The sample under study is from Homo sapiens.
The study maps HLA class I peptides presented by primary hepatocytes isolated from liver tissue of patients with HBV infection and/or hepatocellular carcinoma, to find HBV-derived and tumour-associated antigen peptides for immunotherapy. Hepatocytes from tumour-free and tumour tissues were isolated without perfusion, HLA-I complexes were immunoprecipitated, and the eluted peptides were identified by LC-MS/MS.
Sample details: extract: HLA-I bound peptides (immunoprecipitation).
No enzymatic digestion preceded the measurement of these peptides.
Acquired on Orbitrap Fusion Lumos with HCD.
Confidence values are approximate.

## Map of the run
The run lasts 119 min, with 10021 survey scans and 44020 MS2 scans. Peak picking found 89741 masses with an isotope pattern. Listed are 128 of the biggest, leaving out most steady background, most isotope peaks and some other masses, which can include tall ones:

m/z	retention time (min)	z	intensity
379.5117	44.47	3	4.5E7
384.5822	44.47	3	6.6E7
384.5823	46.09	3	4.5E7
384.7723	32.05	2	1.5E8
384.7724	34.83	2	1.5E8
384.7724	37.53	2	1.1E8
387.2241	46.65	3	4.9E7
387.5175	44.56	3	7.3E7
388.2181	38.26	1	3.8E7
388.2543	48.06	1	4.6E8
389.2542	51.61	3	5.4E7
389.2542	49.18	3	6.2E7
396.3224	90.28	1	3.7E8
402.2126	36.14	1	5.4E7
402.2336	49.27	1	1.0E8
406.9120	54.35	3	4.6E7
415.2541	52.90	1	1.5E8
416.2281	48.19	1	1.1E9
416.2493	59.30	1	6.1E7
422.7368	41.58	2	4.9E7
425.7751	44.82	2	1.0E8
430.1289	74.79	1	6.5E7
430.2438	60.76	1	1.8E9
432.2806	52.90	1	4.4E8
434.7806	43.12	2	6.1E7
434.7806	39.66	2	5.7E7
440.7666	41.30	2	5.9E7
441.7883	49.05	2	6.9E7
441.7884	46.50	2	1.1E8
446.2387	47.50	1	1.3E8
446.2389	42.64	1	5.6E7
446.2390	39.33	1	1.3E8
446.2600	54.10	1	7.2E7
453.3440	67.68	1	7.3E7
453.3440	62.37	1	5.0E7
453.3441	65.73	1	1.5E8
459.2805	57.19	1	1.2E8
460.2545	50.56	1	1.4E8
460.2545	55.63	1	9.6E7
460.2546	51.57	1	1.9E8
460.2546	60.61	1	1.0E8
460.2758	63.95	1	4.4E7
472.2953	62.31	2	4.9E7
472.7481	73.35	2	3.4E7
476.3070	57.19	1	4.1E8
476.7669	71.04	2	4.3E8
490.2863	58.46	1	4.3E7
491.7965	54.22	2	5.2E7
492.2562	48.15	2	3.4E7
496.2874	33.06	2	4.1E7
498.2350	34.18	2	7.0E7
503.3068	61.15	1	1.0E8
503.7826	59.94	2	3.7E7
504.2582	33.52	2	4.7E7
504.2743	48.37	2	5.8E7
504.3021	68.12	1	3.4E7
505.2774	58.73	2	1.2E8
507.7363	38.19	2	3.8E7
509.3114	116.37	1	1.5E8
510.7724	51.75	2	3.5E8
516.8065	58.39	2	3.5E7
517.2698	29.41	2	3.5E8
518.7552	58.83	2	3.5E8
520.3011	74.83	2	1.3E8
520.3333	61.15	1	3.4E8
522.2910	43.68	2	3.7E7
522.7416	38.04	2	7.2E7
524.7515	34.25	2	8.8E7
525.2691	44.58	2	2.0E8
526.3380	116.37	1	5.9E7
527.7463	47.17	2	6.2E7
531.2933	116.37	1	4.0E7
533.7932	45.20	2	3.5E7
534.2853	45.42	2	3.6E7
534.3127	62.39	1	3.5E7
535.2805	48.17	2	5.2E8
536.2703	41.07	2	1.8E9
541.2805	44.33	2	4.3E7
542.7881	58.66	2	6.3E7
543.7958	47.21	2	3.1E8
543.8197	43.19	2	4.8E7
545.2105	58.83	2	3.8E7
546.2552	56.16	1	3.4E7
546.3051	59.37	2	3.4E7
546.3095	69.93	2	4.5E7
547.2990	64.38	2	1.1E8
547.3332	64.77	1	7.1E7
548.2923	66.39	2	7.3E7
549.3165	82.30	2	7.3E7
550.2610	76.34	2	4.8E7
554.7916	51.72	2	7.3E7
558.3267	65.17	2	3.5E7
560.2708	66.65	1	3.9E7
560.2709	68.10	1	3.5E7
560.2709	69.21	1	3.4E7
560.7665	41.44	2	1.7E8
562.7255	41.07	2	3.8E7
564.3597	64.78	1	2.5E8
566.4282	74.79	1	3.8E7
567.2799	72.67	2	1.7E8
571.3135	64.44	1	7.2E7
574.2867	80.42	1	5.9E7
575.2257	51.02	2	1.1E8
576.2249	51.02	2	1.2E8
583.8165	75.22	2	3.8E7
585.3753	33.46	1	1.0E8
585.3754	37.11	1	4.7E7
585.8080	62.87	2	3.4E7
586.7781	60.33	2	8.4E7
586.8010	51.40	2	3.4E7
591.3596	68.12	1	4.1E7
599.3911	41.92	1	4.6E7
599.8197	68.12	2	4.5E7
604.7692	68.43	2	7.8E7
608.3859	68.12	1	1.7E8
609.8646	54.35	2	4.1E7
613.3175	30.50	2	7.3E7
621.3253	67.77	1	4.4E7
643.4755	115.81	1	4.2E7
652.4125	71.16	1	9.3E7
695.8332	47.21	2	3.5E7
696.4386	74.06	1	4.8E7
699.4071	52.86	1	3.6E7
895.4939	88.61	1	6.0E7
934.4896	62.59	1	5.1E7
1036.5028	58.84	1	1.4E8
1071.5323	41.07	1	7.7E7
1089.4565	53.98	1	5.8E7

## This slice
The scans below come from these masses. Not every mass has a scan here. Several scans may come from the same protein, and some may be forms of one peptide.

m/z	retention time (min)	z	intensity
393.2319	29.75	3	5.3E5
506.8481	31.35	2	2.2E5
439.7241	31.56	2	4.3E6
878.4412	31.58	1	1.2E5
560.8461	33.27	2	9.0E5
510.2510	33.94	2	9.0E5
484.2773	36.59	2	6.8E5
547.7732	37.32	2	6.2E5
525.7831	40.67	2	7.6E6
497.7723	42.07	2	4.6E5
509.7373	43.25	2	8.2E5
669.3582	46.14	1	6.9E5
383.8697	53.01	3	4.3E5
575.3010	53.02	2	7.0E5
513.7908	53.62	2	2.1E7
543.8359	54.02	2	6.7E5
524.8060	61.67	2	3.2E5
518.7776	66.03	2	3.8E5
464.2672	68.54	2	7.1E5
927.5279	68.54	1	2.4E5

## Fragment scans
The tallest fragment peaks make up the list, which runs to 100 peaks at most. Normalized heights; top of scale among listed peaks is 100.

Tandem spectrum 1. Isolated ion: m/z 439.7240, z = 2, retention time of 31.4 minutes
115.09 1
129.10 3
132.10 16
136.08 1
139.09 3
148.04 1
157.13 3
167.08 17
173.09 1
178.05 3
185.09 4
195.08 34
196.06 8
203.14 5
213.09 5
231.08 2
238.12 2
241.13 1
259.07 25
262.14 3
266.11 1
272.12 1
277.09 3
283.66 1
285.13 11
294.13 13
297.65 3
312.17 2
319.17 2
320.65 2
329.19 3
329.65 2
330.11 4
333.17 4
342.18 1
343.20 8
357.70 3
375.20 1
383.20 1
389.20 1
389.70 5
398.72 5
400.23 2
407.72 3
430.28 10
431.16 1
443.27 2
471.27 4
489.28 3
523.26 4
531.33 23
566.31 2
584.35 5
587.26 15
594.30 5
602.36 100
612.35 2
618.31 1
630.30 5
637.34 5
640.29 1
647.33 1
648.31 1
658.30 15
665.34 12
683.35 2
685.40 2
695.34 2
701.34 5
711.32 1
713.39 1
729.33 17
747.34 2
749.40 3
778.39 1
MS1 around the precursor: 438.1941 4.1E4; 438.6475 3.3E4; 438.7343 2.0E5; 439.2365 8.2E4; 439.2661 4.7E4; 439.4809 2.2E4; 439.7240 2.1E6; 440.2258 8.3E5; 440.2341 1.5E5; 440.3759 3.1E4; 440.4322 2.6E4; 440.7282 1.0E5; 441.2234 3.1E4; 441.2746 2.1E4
Rank 1: EM[+15.9949]ATRAAL, very high
Fragment matches:
132.10 y1+ +L
203.14 y2+ +A
430.28 y4+ +RA
531.33 y5+ +T
602.36 y6+ +A
749.40 y7+ +M[+15.9949]
375.20 y7++
277.09 b2+ +EM[+15.9949]
747.34 b7+
584.35 y6-H2O+
685.40 y7-CH4SO+
343.20 y7-CH4SO++
213.09 b2-CH4SO+
259.07 b2-H2O+
330.11 b3-H2O+
431.16 b4-H2O+
587.26 b5-H2O+
294.13 b5-H2O++
658.30 b6-H2O+
329.65 b6-H2O++
683.35 b7-CH4SO+
729.33 b7-H2O+
407.72 precursor-CH4SO++
173.09 int. AT
329.19 int. ATR
400.23 int. ATRA

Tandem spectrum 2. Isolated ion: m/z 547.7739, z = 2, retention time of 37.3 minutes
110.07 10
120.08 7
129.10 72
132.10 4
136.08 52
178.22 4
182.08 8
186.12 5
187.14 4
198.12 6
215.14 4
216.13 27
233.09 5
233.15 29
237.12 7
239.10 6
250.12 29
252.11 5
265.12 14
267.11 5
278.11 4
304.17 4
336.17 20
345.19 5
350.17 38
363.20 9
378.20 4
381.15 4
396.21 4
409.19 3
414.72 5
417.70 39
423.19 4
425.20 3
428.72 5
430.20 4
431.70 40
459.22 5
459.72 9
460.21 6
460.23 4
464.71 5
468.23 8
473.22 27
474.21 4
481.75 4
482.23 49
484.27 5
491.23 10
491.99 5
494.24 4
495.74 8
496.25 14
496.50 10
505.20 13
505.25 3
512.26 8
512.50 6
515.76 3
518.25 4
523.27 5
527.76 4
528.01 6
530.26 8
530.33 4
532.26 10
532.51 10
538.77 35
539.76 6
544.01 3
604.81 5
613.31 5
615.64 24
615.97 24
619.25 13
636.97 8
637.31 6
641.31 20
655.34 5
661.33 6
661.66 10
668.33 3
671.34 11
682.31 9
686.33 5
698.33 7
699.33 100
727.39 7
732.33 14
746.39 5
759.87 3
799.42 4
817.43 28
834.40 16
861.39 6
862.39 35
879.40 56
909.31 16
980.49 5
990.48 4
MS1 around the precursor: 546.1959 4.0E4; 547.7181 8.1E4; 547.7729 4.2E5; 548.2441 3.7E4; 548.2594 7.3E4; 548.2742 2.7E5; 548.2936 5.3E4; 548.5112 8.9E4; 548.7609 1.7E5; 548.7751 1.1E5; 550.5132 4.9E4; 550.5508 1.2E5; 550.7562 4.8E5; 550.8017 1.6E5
Rank 1: NYARGHYTI, very high
Fragment matches:
132.10 y1+ +I
233.15 y2+ +T
396.21 y3+ +Y
746.39 y6+ +RGH
817.43 y7+ +A
980.49 y8+ +Y
278.11 b2+ +NY
505.25 b4+ +AR
699.33 b6+ +GH
350.17 b6++
862.39 b7+ +Y
431.70 b7++
482.23 b8++ +T
215.14 y2-H2O+
378.20 y3-H2O+
799.42 y7-H2O+
481.75 y8-H2O++
682.31 b6-NH3+
423.19 b7-NH3++
473.22 b8-H2O++
250.12 a2+
671.34 a6+
834.40 a7+
538.77 precursor-H2O++
237.12 int. YT-CO
265.12 int. YT
110.07 imm H
136.08 imm Y

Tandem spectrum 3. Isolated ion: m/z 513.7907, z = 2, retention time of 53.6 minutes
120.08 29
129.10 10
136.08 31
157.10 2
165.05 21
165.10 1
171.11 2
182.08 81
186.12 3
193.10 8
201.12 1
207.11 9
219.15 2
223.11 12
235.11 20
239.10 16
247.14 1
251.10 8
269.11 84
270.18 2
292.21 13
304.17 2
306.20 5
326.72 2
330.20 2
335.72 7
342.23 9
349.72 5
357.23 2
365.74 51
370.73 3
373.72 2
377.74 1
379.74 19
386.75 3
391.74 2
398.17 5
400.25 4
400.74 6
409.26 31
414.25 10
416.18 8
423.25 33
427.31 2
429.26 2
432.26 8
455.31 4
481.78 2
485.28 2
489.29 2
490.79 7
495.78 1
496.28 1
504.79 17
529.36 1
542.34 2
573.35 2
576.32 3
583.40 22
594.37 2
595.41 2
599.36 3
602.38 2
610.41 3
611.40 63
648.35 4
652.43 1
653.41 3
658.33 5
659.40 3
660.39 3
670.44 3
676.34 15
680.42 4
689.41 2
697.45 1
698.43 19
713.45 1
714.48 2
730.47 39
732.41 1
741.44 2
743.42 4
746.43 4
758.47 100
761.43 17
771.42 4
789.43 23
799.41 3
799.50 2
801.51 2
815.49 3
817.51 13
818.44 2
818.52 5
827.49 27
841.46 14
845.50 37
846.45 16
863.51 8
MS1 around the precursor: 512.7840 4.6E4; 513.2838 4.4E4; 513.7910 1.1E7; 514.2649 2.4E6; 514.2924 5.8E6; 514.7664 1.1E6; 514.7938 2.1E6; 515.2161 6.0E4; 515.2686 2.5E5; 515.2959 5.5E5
Rank 1: GKRIGVFSY, very high
Fragment matches:
182.08 y1+ +Y
269.11 y2+ +S
416.18 y3+ +F
841.46 y7+
485.28 y8++ +K
186.12 b2+ +GK
342.23 b3+ +R
455.31 b4+ +I
611.40 b6+ +GV
306.20 b6++
758.47 b7+ +F
379.74 b7++
845.50 b8+ +S
423.25 b8++
251.10 y2-H2O+
398.17 y3-H2O+
594.37 b6-NH3+
741.44 b7-NH3+
370.73 b7-H2O++
827.49 b8-H2O+
414.25 b8-H2O++
427.31 a4+
583.40 a6+
730.47 a7+
817.51 a8+
504.79 precursor-H2O++
129.10 int. GV-CO
157.10 int. GV
171.11 int. IG
207.11 int. FS-CO
219.15 int. VF-CO
235.11 int. FS
247.14 int. VF
270.18 int. IGV
304.17 int. GVF
120.08 imm F
136.08 imm Y
Likely interfering peptide: EVRAGYLGY, charge 2, m/z 514.26; its peaks: y2+ 239.10, b6+ 676.34, b7+ 789.43, y7+ 799.41, b8+ 846.45

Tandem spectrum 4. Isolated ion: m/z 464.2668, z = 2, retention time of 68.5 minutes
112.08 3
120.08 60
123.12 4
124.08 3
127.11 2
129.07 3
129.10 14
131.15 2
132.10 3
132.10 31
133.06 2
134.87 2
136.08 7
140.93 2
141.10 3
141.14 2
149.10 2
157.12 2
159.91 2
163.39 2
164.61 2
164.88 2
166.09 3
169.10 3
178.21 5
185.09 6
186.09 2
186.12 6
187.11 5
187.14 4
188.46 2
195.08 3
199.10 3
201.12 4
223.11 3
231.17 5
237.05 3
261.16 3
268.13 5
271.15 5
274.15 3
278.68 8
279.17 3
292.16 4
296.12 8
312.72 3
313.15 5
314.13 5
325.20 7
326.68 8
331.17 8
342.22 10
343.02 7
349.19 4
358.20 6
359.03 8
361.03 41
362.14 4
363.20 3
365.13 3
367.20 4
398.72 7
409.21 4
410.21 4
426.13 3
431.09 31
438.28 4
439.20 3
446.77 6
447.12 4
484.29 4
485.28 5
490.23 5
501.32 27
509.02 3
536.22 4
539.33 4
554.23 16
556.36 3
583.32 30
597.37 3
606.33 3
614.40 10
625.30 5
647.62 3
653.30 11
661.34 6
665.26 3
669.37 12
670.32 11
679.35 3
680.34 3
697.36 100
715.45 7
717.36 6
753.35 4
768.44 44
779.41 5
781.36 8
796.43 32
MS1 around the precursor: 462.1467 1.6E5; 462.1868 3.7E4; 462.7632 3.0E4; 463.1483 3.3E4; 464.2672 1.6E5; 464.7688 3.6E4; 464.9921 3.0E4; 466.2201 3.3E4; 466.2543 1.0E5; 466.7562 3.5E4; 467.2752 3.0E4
Rank 1: [-17.0265]-QTTLRNVL, very high
Fragment matches:
132.10 y1+ +L
231.17 y2+ +V
501.32 y4+ +RN
614.40 y5+ +L
715.45 y6+ +T
314.13 b3+ +[-17.0265]-QTT
583.32 b5+ +LR
292.16 b5++
697.36 b6+ +N
349.19 b6++
796.43 b7+ +V
398.72 b7++
484.29 y4-NH3+
597.37 y5-NH3+
195.08 b2-H2O+
296.12 b3-H2O+
409.21 b4-H2O+
679.35 b6-H2O+
680.34 b6-NH3+
779.41 b7-NH3+
185.09 a2+
669.37 a6+
768.44 a7+
485.28 int. TLRN

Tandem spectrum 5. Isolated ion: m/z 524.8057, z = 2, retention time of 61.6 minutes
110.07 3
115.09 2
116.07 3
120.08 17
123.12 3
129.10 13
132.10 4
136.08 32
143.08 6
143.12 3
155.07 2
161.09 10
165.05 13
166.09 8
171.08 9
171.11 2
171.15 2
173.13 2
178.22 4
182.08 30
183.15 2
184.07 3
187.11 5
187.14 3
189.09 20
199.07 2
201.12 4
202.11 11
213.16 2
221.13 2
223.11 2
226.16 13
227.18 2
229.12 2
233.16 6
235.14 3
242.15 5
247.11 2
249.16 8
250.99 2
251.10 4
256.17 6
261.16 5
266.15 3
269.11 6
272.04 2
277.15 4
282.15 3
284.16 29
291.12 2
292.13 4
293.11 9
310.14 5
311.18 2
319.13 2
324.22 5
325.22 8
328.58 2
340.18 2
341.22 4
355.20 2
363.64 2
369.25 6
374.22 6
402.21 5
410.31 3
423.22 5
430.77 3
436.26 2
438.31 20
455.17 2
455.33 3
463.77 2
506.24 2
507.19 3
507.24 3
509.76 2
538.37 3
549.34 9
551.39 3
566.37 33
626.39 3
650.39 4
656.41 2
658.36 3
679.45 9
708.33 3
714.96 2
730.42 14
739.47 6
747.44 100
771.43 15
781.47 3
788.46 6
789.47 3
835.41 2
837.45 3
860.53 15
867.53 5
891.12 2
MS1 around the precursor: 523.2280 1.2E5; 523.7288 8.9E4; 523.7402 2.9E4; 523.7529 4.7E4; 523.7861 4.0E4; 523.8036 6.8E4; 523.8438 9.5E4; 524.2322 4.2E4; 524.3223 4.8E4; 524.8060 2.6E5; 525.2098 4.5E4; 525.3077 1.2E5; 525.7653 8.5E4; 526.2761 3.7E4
Rank 1: STIPKVLQY, very high
Fragment matches:
182.08 y1+ +Y
310.14 y2+ +Q
423.22 y3+ +L
650.39 y5+ +KV
747.44 y6+ +P
374.22 y6++
860.53 y7+ +I
430.77 y7++
189.09 b2+ +ST
626.39 b6+
739.47 b7+ +L
867.53 b8+ +Q
292.13 y2-H2O+
293.11 y2-NH3+
730.42 y6-NH3+
171.08 b2-H2O+
284.16 b3-H2O+
161.09 a2+
213.16 int. VL
226.16 int. PK
242.15 int. LQ
325.22 int. PKV
341.22 int. VLQ
438.31 int. IPKV
566.37 int. PKVLQ
136.08 imm Y

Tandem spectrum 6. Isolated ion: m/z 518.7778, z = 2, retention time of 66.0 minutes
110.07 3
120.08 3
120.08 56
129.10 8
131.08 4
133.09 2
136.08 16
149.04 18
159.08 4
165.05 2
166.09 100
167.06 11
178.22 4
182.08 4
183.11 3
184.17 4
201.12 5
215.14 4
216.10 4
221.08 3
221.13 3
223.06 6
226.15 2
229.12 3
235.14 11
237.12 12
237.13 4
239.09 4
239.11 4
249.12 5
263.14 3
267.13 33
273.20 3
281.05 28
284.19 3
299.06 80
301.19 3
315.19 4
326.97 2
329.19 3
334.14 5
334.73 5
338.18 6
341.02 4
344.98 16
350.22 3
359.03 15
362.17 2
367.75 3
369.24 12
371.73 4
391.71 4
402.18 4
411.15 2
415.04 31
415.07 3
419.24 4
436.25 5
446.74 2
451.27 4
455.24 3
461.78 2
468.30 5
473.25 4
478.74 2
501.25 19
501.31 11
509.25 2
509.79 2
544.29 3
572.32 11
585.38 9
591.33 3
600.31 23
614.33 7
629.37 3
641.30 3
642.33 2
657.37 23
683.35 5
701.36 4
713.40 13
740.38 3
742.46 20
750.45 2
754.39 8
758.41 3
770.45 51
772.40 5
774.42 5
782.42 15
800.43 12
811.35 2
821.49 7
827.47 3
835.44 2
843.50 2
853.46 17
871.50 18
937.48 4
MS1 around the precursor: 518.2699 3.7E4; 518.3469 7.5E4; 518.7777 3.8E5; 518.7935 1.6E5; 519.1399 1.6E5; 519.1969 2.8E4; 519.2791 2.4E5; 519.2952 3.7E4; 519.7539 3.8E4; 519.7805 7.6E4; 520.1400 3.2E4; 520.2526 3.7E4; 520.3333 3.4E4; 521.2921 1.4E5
Rank 1: VYTHVLSAF, very high
Fragment matches:
166.09 y1+ +F
237.12 y2+ +A
774.42 y7+
937.48 y8+ +Y
263.14 b2+ +VY
501.25 b4+ +TH
600.31 b5+ +V
713.40 b6+ +L
800.43 b7+ +S
782.42 b7-H2O+
391.71 b7-H2O++
853.46 b8-H2O+
235.14 a2+
473.25 a4+
572.32 a5+
338.18 int. THV
350.22 int. HVL
402.18 int. YTH
451.27 int. THVL
110.07 imm H
120.08 imm F
136.08 imm Y
Likely interfering peptide: SQARTLITF, charge 2, m/z 518.79; its peaks: b2+ 216.10, y2+ 267.13, b5+ 544.29, b6+ 657.37, y6+ 750.45, b7+ 770.45, y7+ 821.49, b8+ 871.50

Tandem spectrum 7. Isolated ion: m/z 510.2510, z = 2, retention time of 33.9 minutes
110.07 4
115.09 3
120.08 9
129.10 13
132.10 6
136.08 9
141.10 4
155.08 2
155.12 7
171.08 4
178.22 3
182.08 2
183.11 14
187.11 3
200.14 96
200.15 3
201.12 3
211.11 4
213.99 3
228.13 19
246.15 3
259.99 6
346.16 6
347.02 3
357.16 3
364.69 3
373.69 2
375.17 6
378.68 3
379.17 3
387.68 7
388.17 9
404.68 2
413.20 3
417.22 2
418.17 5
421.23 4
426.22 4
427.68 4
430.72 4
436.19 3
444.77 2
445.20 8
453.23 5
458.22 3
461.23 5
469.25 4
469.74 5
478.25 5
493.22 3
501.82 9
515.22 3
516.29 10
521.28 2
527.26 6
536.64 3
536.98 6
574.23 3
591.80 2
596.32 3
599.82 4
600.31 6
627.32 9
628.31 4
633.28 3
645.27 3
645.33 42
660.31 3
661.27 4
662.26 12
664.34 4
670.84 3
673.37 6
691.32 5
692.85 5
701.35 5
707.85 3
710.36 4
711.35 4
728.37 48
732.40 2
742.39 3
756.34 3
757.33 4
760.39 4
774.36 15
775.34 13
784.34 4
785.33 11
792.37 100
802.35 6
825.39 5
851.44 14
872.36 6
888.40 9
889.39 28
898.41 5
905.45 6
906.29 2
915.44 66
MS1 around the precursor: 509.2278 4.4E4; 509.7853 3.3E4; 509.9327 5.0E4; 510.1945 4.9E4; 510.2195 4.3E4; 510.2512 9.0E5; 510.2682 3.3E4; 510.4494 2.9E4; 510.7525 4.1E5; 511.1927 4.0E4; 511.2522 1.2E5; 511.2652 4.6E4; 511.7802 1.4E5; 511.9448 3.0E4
Rank 1: NLM[+15.9949]ERNNL, very high
Fragment matches:
132.10 y1+ +L
246.15 y2+ +N
516.29 y4+ +RN
645.33 y5+ +E
792.37 y6+ +M[+15.9949]
905.45 y7+ +L
453.23 y7++
228.13 b2+ +NL
375.17 b3+ +M[+15.9949]
660.31 b5+ +ER
774.36 b6+ +N
387.68 b6++
888.40 b7+ +N
627.32 y5-H2O+
728.37 y6-CH4SO+
775.34 y6-NH3+
388.17 y6-NH3++
421.23 y7-CH4SO++
211.11 b2-NH3+
357.16 b3-H2O+
596.32 b5-CH4SO+
710.36 b6-CH4SO+
756.34 b6-H2O+
757.33 b6-NH3+
378.68 b6-H2O++
379.17 b6-NH3++
436.19 b7-NH3++
200.14 a2+
478.25 precursor-CH4SO++

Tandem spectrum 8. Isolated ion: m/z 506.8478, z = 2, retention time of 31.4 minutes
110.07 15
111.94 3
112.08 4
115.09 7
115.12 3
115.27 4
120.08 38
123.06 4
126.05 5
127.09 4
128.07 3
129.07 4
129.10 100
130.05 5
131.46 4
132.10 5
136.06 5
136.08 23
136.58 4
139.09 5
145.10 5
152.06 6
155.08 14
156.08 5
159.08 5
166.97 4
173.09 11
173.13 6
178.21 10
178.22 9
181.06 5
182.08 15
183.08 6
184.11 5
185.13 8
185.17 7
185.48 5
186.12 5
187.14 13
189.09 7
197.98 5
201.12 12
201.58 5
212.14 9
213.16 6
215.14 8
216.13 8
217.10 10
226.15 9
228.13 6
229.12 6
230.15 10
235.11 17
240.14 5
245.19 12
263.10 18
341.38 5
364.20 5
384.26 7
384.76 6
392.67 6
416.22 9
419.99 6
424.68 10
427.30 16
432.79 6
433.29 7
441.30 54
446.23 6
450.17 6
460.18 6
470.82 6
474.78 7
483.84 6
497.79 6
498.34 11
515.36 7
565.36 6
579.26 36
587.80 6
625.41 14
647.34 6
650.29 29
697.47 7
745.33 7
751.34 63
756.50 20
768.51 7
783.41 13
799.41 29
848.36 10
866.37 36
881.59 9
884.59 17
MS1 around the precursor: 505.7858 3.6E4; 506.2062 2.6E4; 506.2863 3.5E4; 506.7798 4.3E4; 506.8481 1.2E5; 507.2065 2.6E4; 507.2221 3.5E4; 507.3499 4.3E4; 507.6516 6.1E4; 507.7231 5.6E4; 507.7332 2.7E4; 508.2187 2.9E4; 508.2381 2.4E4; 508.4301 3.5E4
Rank 1: KKLQKAALL, very high
Fragment matches:
132.10 y1+ +L
245.19 y2+ +L
515.36 y5+ +KAA
756.50 y7+ +LQ
884.59 y8+ +K
498.34 b4+
697.47 b6+ +KA
768.51 b7+ +A
384.76 b7++
881.59 b8+ +L
441.30 b8++
432.79 b8-NH3++

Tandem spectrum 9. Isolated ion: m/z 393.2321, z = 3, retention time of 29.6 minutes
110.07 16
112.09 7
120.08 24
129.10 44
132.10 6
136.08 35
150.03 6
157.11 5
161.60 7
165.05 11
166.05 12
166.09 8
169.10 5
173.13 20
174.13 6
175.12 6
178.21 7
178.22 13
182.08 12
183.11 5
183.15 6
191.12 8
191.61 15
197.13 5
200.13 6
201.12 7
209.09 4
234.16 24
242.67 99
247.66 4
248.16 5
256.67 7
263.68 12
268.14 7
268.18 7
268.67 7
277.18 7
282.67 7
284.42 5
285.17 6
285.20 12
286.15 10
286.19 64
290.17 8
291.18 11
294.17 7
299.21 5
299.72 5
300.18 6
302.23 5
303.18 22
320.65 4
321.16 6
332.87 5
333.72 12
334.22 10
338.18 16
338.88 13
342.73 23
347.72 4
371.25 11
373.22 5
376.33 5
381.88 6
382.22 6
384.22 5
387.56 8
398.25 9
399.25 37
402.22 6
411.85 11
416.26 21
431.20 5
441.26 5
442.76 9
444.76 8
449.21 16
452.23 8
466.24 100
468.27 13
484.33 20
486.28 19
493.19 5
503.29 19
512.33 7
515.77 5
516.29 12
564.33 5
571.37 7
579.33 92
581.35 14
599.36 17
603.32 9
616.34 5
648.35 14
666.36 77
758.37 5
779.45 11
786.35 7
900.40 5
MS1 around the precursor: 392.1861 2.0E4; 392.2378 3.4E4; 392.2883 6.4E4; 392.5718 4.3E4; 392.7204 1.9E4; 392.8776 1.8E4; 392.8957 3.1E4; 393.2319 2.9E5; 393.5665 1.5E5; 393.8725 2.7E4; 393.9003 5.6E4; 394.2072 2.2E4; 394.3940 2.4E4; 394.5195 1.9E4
Rank 1: RKNLSIQRY, very high
Fragment matches:
182.08 y1+ +Y
338.18 y2+ +R
466.24 y3+ +Q
579.33 y4+ +I
290.17 y4++
666.36 y5+ +S
779.45 y6+ +L
285.20 b2+ +RK
399.25 b3+ +N
200.13 b3++
512.33 b4+ +L
256.67 b4++
599.36 b5+ +S
300.18 b5++
321.16 y2-NH3+
449.21 y3-NH3+
648.35 y5-H2O+
268.18 b2-NH3+
382.22 b3-NH3+
191.12 b3-H2O++
191.61 b3-NH3++
247.66 b4-H2O++
248.16 b4-NH3++
581.35 b5-H2O+
291.18 b5-H2O++
347.72 b6-H2O++
371.25 a3+
484.33 a4+
571.37 a5+
387.56 precursor-NH3+++
173.13 int. LS-CO
183.11 int. LS-H2O
201.12 int. LS
285.17 int. QR
398.25 int. IQR
112.09 imm R-NH3
136.08 imm Y

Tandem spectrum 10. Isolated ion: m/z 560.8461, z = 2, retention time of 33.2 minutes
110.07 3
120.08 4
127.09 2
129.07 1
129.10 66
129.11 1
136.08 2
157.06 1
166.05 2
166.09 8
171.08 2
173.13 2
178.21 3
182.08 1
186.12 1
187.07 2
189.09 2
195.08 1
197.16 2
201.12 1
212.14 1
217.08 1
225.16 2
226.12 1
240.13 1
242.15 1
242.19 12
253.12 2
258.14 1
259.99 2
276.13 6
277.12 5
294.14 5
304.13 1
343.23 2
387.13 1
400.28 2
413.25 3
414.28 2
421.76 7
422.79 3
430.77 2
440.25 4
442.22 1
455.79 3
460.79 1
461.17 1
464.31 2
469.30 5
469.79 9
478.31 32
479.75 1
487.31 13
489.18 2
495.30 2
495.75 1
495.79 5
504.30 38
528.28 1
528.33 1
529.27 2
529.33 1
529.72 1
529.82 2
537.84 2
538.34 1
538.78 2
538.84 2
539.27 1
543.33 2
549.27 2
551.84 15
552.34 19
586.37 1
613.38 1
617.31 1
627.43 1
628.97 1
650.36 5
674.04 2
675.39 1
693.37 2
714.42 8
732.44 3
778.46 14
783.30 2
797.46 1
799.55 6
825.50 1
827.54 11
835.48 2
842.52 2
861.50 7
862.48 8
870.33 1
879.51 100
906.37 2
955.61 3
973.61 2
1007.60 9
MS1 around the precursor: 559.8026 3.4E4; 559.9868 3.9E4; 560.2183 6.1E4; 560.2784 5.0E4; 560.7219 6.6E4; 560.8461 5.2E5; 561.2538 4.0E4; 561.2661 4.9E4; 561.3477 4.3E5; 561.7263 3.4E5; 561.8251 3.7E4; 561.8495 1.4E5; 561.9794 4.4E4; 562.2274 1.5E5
Rank 1: IKTKRSIQF, very high
Fragment matches:
166.09 y1+ +F
294.14 y2+ +Q
650.36 y5+ +RSI
778.46 y6+ +K
879.51 y7+ +T
440.25 y7++
1007.60 y8+ +K
504.30 y8++
242.19 b2+ +IK
343.23 b3+ +T
627.43 b5+ +KR
827.54 b7+ +SI
414.28 b7++
955.61 b8+ +Q
478.31 b8++
276.13 y2-H2O+
277.12 y2-NH3+
861.50 y7-H2O+
862.48 y7-NH3+
495.30 y8-H2O++
495.79 y8-NH3++
225.16 b2-NH3+
469.30 b8-H2O++
469.79 b8-NH3++
799.55 a7+
551.84 precursor-H2O++
552.34 precursor-NH3++
173.13 int. SI-CO
201.12 int. SI
242.15 int. IQ
120.08 imm F

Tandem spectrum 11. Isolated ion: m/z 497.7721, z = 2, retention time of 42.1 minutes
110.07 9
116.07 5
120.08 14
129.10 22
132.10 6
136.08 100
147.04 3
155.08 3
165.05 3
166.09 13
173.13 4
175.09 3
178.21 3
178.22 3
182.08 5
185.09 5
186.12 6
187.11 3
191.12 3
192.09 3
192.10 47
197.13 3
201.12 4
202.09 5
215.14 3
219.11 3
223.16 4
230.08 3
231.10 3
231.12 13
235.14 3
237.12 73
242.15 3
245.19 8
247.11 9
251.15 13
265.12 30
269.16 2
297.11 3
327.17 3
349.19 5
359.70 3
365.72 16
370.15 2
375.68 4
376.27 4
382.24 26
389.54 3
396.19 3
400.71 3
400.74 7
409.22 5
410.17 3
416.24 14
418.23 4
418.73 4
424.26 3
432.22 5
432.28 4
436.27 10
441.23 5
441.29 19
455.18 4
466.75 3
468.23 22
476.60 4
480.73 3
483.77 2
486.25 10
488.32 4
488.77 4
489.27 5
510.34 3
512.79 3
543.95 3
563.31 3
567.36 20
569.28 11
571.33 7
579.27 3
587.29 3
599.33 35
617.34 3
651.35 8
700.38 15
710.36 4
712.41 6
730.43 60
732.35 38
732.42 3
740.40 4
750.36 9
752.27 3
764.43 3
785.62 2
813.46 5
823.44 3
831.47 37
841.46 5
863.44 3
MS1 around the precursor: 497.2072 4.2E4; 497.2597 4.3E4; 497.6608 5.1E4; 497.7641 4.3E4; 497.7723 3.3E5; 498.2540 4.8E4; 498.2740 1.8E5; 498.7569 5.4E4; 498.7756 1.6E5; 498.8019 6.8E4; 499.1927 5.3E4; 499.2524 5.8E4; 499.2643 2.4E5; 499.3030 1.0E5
Rank 1: YTYGKHIL, very high
Fragment matches:
132.10 y1+ +L
245.19 y2+ +I
382.24 y3+ +H
510.34 y4+ +K
567.36 y5+ +G
730.43 y6+ +Y
365.72 y6++
831.47 y7+ +T
416.24 y7++
265.12 b2+ +YT
750.36 b6+
375.68 b6++
863.44 b7+ +I
432.22 b7++
813.46 y7-H2O+
247.11 b2-H2O+
410.17 b3-H2O+
732.35 b6-H2O+
237.12 a2+
488.77 precursor-H2O++
186.12 int. GK
223.16 int. HI-CO
251.15 int. HI
349.19 int. YGK
436.27 int. GKHI
486.25 int. YGKH
110.07 imm H
136.08 imm Y
489.27 precursor-H2O++ isotope

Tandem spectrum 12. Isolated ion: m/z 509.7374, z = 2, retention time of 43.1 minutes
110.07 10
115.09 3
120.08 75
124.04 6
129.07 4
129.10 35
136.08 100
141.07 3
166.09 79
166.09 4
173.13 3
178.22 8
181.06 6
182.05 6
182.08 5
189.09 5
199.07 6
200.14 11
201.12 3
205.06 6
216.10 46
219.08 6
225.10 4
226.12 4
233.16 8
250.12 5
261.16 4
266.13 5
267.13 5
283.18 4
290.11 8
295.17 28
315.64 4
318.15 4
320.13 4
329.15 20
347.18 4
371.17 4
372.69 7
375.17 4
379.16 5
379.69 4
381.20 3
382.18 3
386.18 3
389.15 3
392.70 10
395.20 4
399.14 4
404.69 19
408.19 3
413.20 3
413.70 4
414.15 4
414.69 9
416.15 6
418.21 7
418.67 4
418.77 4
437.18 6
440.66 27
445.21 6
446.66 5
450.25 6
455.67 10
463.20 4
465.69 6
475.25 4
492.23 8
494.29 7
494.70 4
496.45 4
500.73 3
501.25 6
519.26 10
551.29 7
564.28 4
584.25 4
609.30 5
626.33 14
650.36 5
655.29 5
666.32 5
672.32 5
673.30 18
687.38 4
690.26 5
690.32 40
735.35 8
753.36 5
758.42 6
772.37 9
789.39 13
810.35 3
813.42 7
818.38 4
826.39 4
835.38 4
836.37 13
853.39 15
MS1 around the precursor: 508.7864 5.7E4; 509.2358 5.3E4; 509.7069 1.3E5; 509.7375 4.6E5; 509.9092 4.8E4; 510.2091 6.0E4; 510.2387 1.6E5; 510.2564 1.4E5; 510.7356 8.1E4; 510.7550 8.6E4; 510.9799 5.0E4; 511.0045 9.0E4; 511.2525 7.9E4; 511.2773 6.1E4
Rank 1: AKM[+15.9949]ATGNYF, very high
Fragment matches:
166.09 y1+ +F
329.15 y2+ +Y
200.14 b2+ +AK
347.18 b3+ +M[+15.9949]
418.21 b4+ +A
519.26 b5+ +T
690.32 b7+ +GN
853.39 b8+ +Y
283.18 b3-CH4SO+
501.25 b5-H2O+
626.33 b7-CH4SO+
672.32 b7-H2O+
673.30 b7-NH3+
789.39 b8-CH4SO+
835.38 b8-H2O+
836.37 b8-NH3+
500.73 precursor-H2O++
219.08 int. M[+15.9949]A
320.13 int. M[+15.9949]AT
120.08 imm F
136.08 imm Y

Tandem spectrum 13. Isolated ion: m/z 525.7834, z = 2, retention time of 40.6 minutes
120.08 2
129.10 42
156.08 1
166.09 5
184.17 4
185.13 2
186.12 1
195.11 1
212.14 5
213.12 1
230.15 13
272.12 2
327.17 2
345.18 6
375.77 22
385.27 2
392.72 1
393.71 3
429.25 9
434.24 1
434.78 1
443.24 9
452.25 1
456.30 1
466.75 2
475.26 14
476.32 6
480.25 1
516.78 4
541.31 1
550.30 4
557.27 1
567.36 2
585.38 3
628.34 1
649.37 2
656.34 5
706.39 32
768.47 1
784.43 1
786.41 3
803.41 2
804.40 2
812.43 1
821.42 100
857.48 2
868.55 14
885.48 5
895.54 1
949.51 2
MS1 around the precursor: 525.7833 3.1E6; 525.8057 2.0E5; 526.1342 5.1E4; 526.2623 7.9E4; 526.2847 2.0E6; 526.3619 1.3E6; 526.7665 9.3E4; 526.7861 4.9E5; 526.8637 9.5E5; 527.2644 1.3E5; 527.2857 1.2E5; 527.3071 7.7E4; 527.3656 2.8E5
Rank 1: TKDGVREVF, very high
Fragment matches:
166.09 y1+ +F
550.30 y4+ +REV
649.37 y5+ +V
706.39 y6+ +G
821.42 y7+ +D
949.51 y8+ +K
475.26 y8++
230.15 b2+ +TK
345.18 b3+ +D
786.41 b7+
393.71 b7++
885.48 b8+ +V
443.24 b8++
803.41 y7-H2O+
466.75 y8-NH3++
212.14 b2-H2O+
213.12 b2-NH3+
327.17 b3-H2O+
434.24 b8-H2O++
857.48 a8+
516.78 precursor-H2O++
272.12 int. DGV
120.08 imm F

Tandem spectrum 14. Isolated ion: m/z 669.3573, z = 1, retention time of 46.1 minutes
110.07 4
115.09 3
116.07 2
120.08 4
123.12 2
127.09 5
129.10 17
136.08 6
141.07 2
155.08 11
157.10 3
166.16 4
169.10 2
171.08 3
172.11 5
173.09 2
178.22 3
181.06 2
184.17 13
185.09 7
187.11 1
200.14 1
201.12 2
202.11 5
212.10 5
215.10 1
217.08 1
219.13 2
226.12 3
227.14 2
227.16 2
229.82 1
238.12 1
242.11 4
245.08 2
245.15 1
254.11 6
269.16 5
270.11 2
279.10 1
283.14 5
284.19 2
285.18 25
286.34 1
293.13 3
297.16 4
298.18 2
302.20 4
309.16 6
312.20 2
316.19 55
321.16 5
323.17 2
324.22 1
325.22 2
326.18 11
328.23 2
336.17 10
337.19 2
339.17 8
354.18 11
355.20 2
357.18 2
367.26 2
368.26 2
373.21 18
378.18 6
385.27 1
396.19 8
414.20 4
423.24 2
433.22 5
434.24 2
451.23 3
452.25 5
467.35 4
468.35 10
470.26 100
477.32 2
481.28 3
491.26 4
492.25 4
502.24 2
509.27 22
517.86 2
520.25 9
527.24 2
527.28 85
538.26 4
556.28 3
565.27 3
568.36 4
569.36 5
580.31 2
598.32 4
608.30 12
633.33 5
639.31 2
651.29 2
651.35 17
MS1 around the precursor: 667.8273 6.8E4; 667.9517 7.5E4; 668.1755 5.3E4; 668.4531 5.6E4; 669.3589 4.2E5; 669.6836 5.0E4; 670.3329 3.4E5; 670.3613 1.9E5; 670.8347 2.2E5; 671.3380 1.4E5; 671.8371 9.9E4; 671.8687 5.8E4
Rank 1: AAGPGPSL, very high
Fragment matches:
219.13 y2+ +SL
316.19 y3+ +P
373.21 y4+ +G
470.26 y5+ +P
527.28 y6+ +G
598.32 y7+ +A
297.16 b4+
354.18 b5+ +G
451.23 b6+ +P
538.26 b7+ +S
201.12 y2-H2O+
298.18 y3-H2O+
355.20 y4-H2O+
452.25 y5-H2O+
509.27 y6-H2O+
580.31 y7-H2O+
336.17 b5-H2O+
433.22 b6-H2O+
520.25 b7-H2O+
115.09 a2+
172.11 a3+
269.16 a4+
326.18 a5+
423.24 a6+
651.35 precursor-H2O+
127.09 int. GP-CO
155.08 int. GP
157.10 int. PS-CO
185.09 int. PS
212.10 int. GPG
226.12 int. AGP
242.11 int. GPS
283.14 int. AGPG
309.16 int. GPGP
339.17 int. PGPS

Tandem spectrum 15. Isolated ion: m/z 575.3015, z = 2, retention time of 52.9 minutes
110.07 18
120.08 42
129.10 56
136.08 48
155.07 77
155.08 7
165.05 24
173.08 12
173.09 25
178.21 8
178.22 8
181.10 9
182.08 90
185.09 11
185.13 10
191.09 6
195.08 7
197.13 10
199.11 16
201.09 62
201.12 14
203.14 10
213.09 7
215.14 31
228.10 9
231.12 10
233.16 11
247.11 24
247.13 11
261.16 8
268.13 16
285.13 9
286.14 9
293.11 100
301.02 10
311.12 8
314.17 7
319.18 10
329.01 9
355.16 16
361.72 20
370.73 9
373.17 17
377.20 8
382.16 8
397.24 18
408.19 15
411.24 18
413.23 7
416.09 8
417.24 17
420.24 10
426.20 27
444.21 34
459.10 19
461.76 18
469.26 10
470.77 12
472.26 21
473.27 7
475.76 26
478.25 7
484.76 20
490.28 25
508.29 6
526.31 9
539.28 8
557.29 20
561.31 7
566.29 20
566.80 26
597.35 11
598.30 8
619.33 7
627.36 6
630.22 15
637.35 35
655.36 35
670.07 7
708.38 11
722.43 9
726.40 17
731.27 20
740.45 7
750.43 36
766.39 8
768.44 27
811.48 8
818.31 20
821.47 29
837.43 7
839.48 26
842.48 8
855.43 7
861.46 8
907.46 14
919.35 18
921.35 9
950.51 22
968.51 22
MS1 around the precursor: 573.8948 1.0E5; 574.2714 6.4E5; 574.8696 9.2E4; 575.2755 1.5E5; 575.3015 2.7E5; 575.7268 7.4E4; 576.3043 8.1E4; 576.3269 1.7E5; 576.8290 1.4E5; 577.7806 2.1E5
Rank 1: HFLKELAEY, very high
Fragment matches:
182.08 y1+ +Y
311.12 y2+ +E
382.16 y3+ +A
285.13 b2+ +HF
526.31 b4+ +LK
655.36 b5+ +E
768.44 b6+ +L
839.48 b7+ +A
420.24 b7++
484.76 b8++ +E
293.11 y2-H2O+
637.35 b5-H2O+
319.18 b5-H2O++
750.43 b6-H2O+
821.47 b7-H2O+
411.24 b7-H2O++
950.51 b8-H2O+
475.76 b8-H2O++
627.36 a5+
740.45 a6+
811.48 a7+
566.29 precursor-H2O++
314.17 int. ELA
110.07 imm H
120.08 imm F
136.08 imm Y
566.80 precursor-H2O++ isotope

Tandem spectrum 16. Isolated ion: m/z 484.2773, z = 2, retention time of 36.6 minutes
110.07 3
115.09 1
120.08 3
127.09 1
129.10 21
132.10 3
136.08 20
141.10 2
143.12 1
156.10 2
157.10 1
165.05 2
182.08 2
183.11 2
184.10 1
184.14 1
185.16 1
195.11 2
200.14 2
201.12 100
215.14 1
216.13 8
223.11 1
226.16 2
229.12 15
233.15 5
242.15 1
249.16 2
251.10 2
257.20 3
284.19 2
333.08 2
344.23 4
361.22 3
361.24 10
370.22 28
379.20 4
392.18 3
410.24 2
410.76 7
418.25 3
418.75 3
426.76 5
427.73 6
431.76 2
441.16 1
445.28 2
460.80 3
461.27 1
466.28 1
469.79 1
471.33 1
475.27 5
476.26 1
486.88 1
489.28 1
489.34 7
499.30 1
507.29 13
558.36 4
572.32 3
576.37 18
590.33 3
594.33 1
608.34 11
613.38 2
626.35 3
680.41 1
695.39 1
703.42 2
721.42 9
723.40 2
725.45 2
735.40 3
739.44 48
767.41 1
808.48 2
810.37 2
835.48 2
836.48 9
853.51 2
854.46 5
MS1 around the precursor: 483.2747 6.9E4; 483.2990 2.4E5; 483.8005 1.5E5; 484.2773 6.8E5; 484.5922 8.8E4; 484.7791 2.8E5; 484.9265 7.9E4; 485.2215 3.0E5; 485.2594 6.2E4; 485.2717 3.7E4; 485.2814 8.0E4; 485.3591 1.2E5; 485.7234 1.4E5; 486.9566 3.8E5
Rank 1: DIYSKKTL, very high
Fragment matches:
132.10 y1+ +L
233.15 y2+ +T
361.24 y3+ +K
489.34 y4+ +K
576.37 y5+ +S
739.44 y6+ +Y
370.22 y6++
426.76 y7++ +I
229.12 b2+ +DI
392.18 b3+ +Y
735.40 b6+ +SKK
215.14 y2-H2O+
471.33 y4-H2O+
558.36 y5-H2O+
721.42 y6-H2O+
361.22 y6-H2O++
418.25 y7-NH3++
201.12 a2+
475.27 precursor-H2O++
216.13 int. SK
223.11 int. YS-CO
251.10 int. YS
257.20 int. KK
344.23 int. SKK
379.20 int. YSK
445.28 int. SKKT
507.29 int. YSKK
136.08 imm Y

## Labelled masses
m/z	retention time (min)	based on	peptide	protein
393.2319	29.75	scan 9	RKNLSIQRY	MTOR
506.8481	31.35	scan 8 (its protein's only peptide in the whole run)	KKLQKAALL	RPL14 (rests on one peptide)
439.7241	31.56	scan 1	EM[+15.9949]ATRAAL	RHOA
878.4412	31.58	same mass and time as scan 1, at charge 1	EM[+15.9949]ATRAAL	RHOA
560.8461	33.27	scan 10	IKTKRSIQF	TUBA1B (or a close relative)
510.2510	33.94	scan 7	NLM[+15.9949]ERNNL	HMGCS1
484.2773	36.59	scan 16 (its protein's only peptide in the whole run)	DIYSKKTL	SMARCC1 (rests on one peptide)
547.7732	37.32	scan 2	NYARGHYTI	TUBA1B (or a close relative)
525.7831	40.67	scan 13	TKDGVREVF	RHOA
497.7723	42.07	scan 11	YTYGKHIL	PUM1 (or a close relative)
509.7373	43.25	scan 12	AKM[+15.9949]ATGNYF	ZFR
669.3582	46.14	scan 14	AAGPGPSL	IGFBP4
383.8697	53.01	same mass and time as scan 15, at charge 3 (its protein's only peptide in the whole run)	HFLKELAEY	OFD1 (rests on one peptide)
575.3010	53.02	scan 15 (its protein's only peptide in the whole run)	HFLKELAEY	OFD1 (rests on one peptide)
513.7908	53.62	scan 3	GKRIGVFSY	HMGCS1
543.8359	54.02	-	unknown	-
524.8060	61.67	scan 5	STIPKVLQY	MTOR
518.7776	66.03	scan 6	VYTHVLSAF	RMC1
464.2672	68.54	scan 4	[-17.0265]-QTTLRNVL	STOM (or a close relative)
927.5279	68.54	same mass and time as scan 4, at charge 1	[-17.0265]-QTTLRNVL	STOM (or a close relative)

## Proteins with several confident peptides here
- Scans 1 and 13: 2 peptides of Transforming protein RhoA (RHOA, P61586). These scans cover residues 163-179 of its 193 residues.
- Scans 2 and 10: 2 peptides of Tubulin alpha-1B chain (TUBA1B, P68363). These scans cover residues 102-110 and 335-343 of its 451 residues. Each could also come from a close relative.
- Scans 3 and 7: 2 peptides of Hydroxymethylglutaryl-CoA synthase, cytoplasmic (HMGCS1, Q01581). These scans cover residues 75-82 and 367-375 of its 520 residues.
- Scans 5 and 9: 2 peptides of Serine/threonine-protein kinase mTOR (MTOR, P42345). These scans cover residues 1767-1775 and 2217-2225 of its 2549 residues.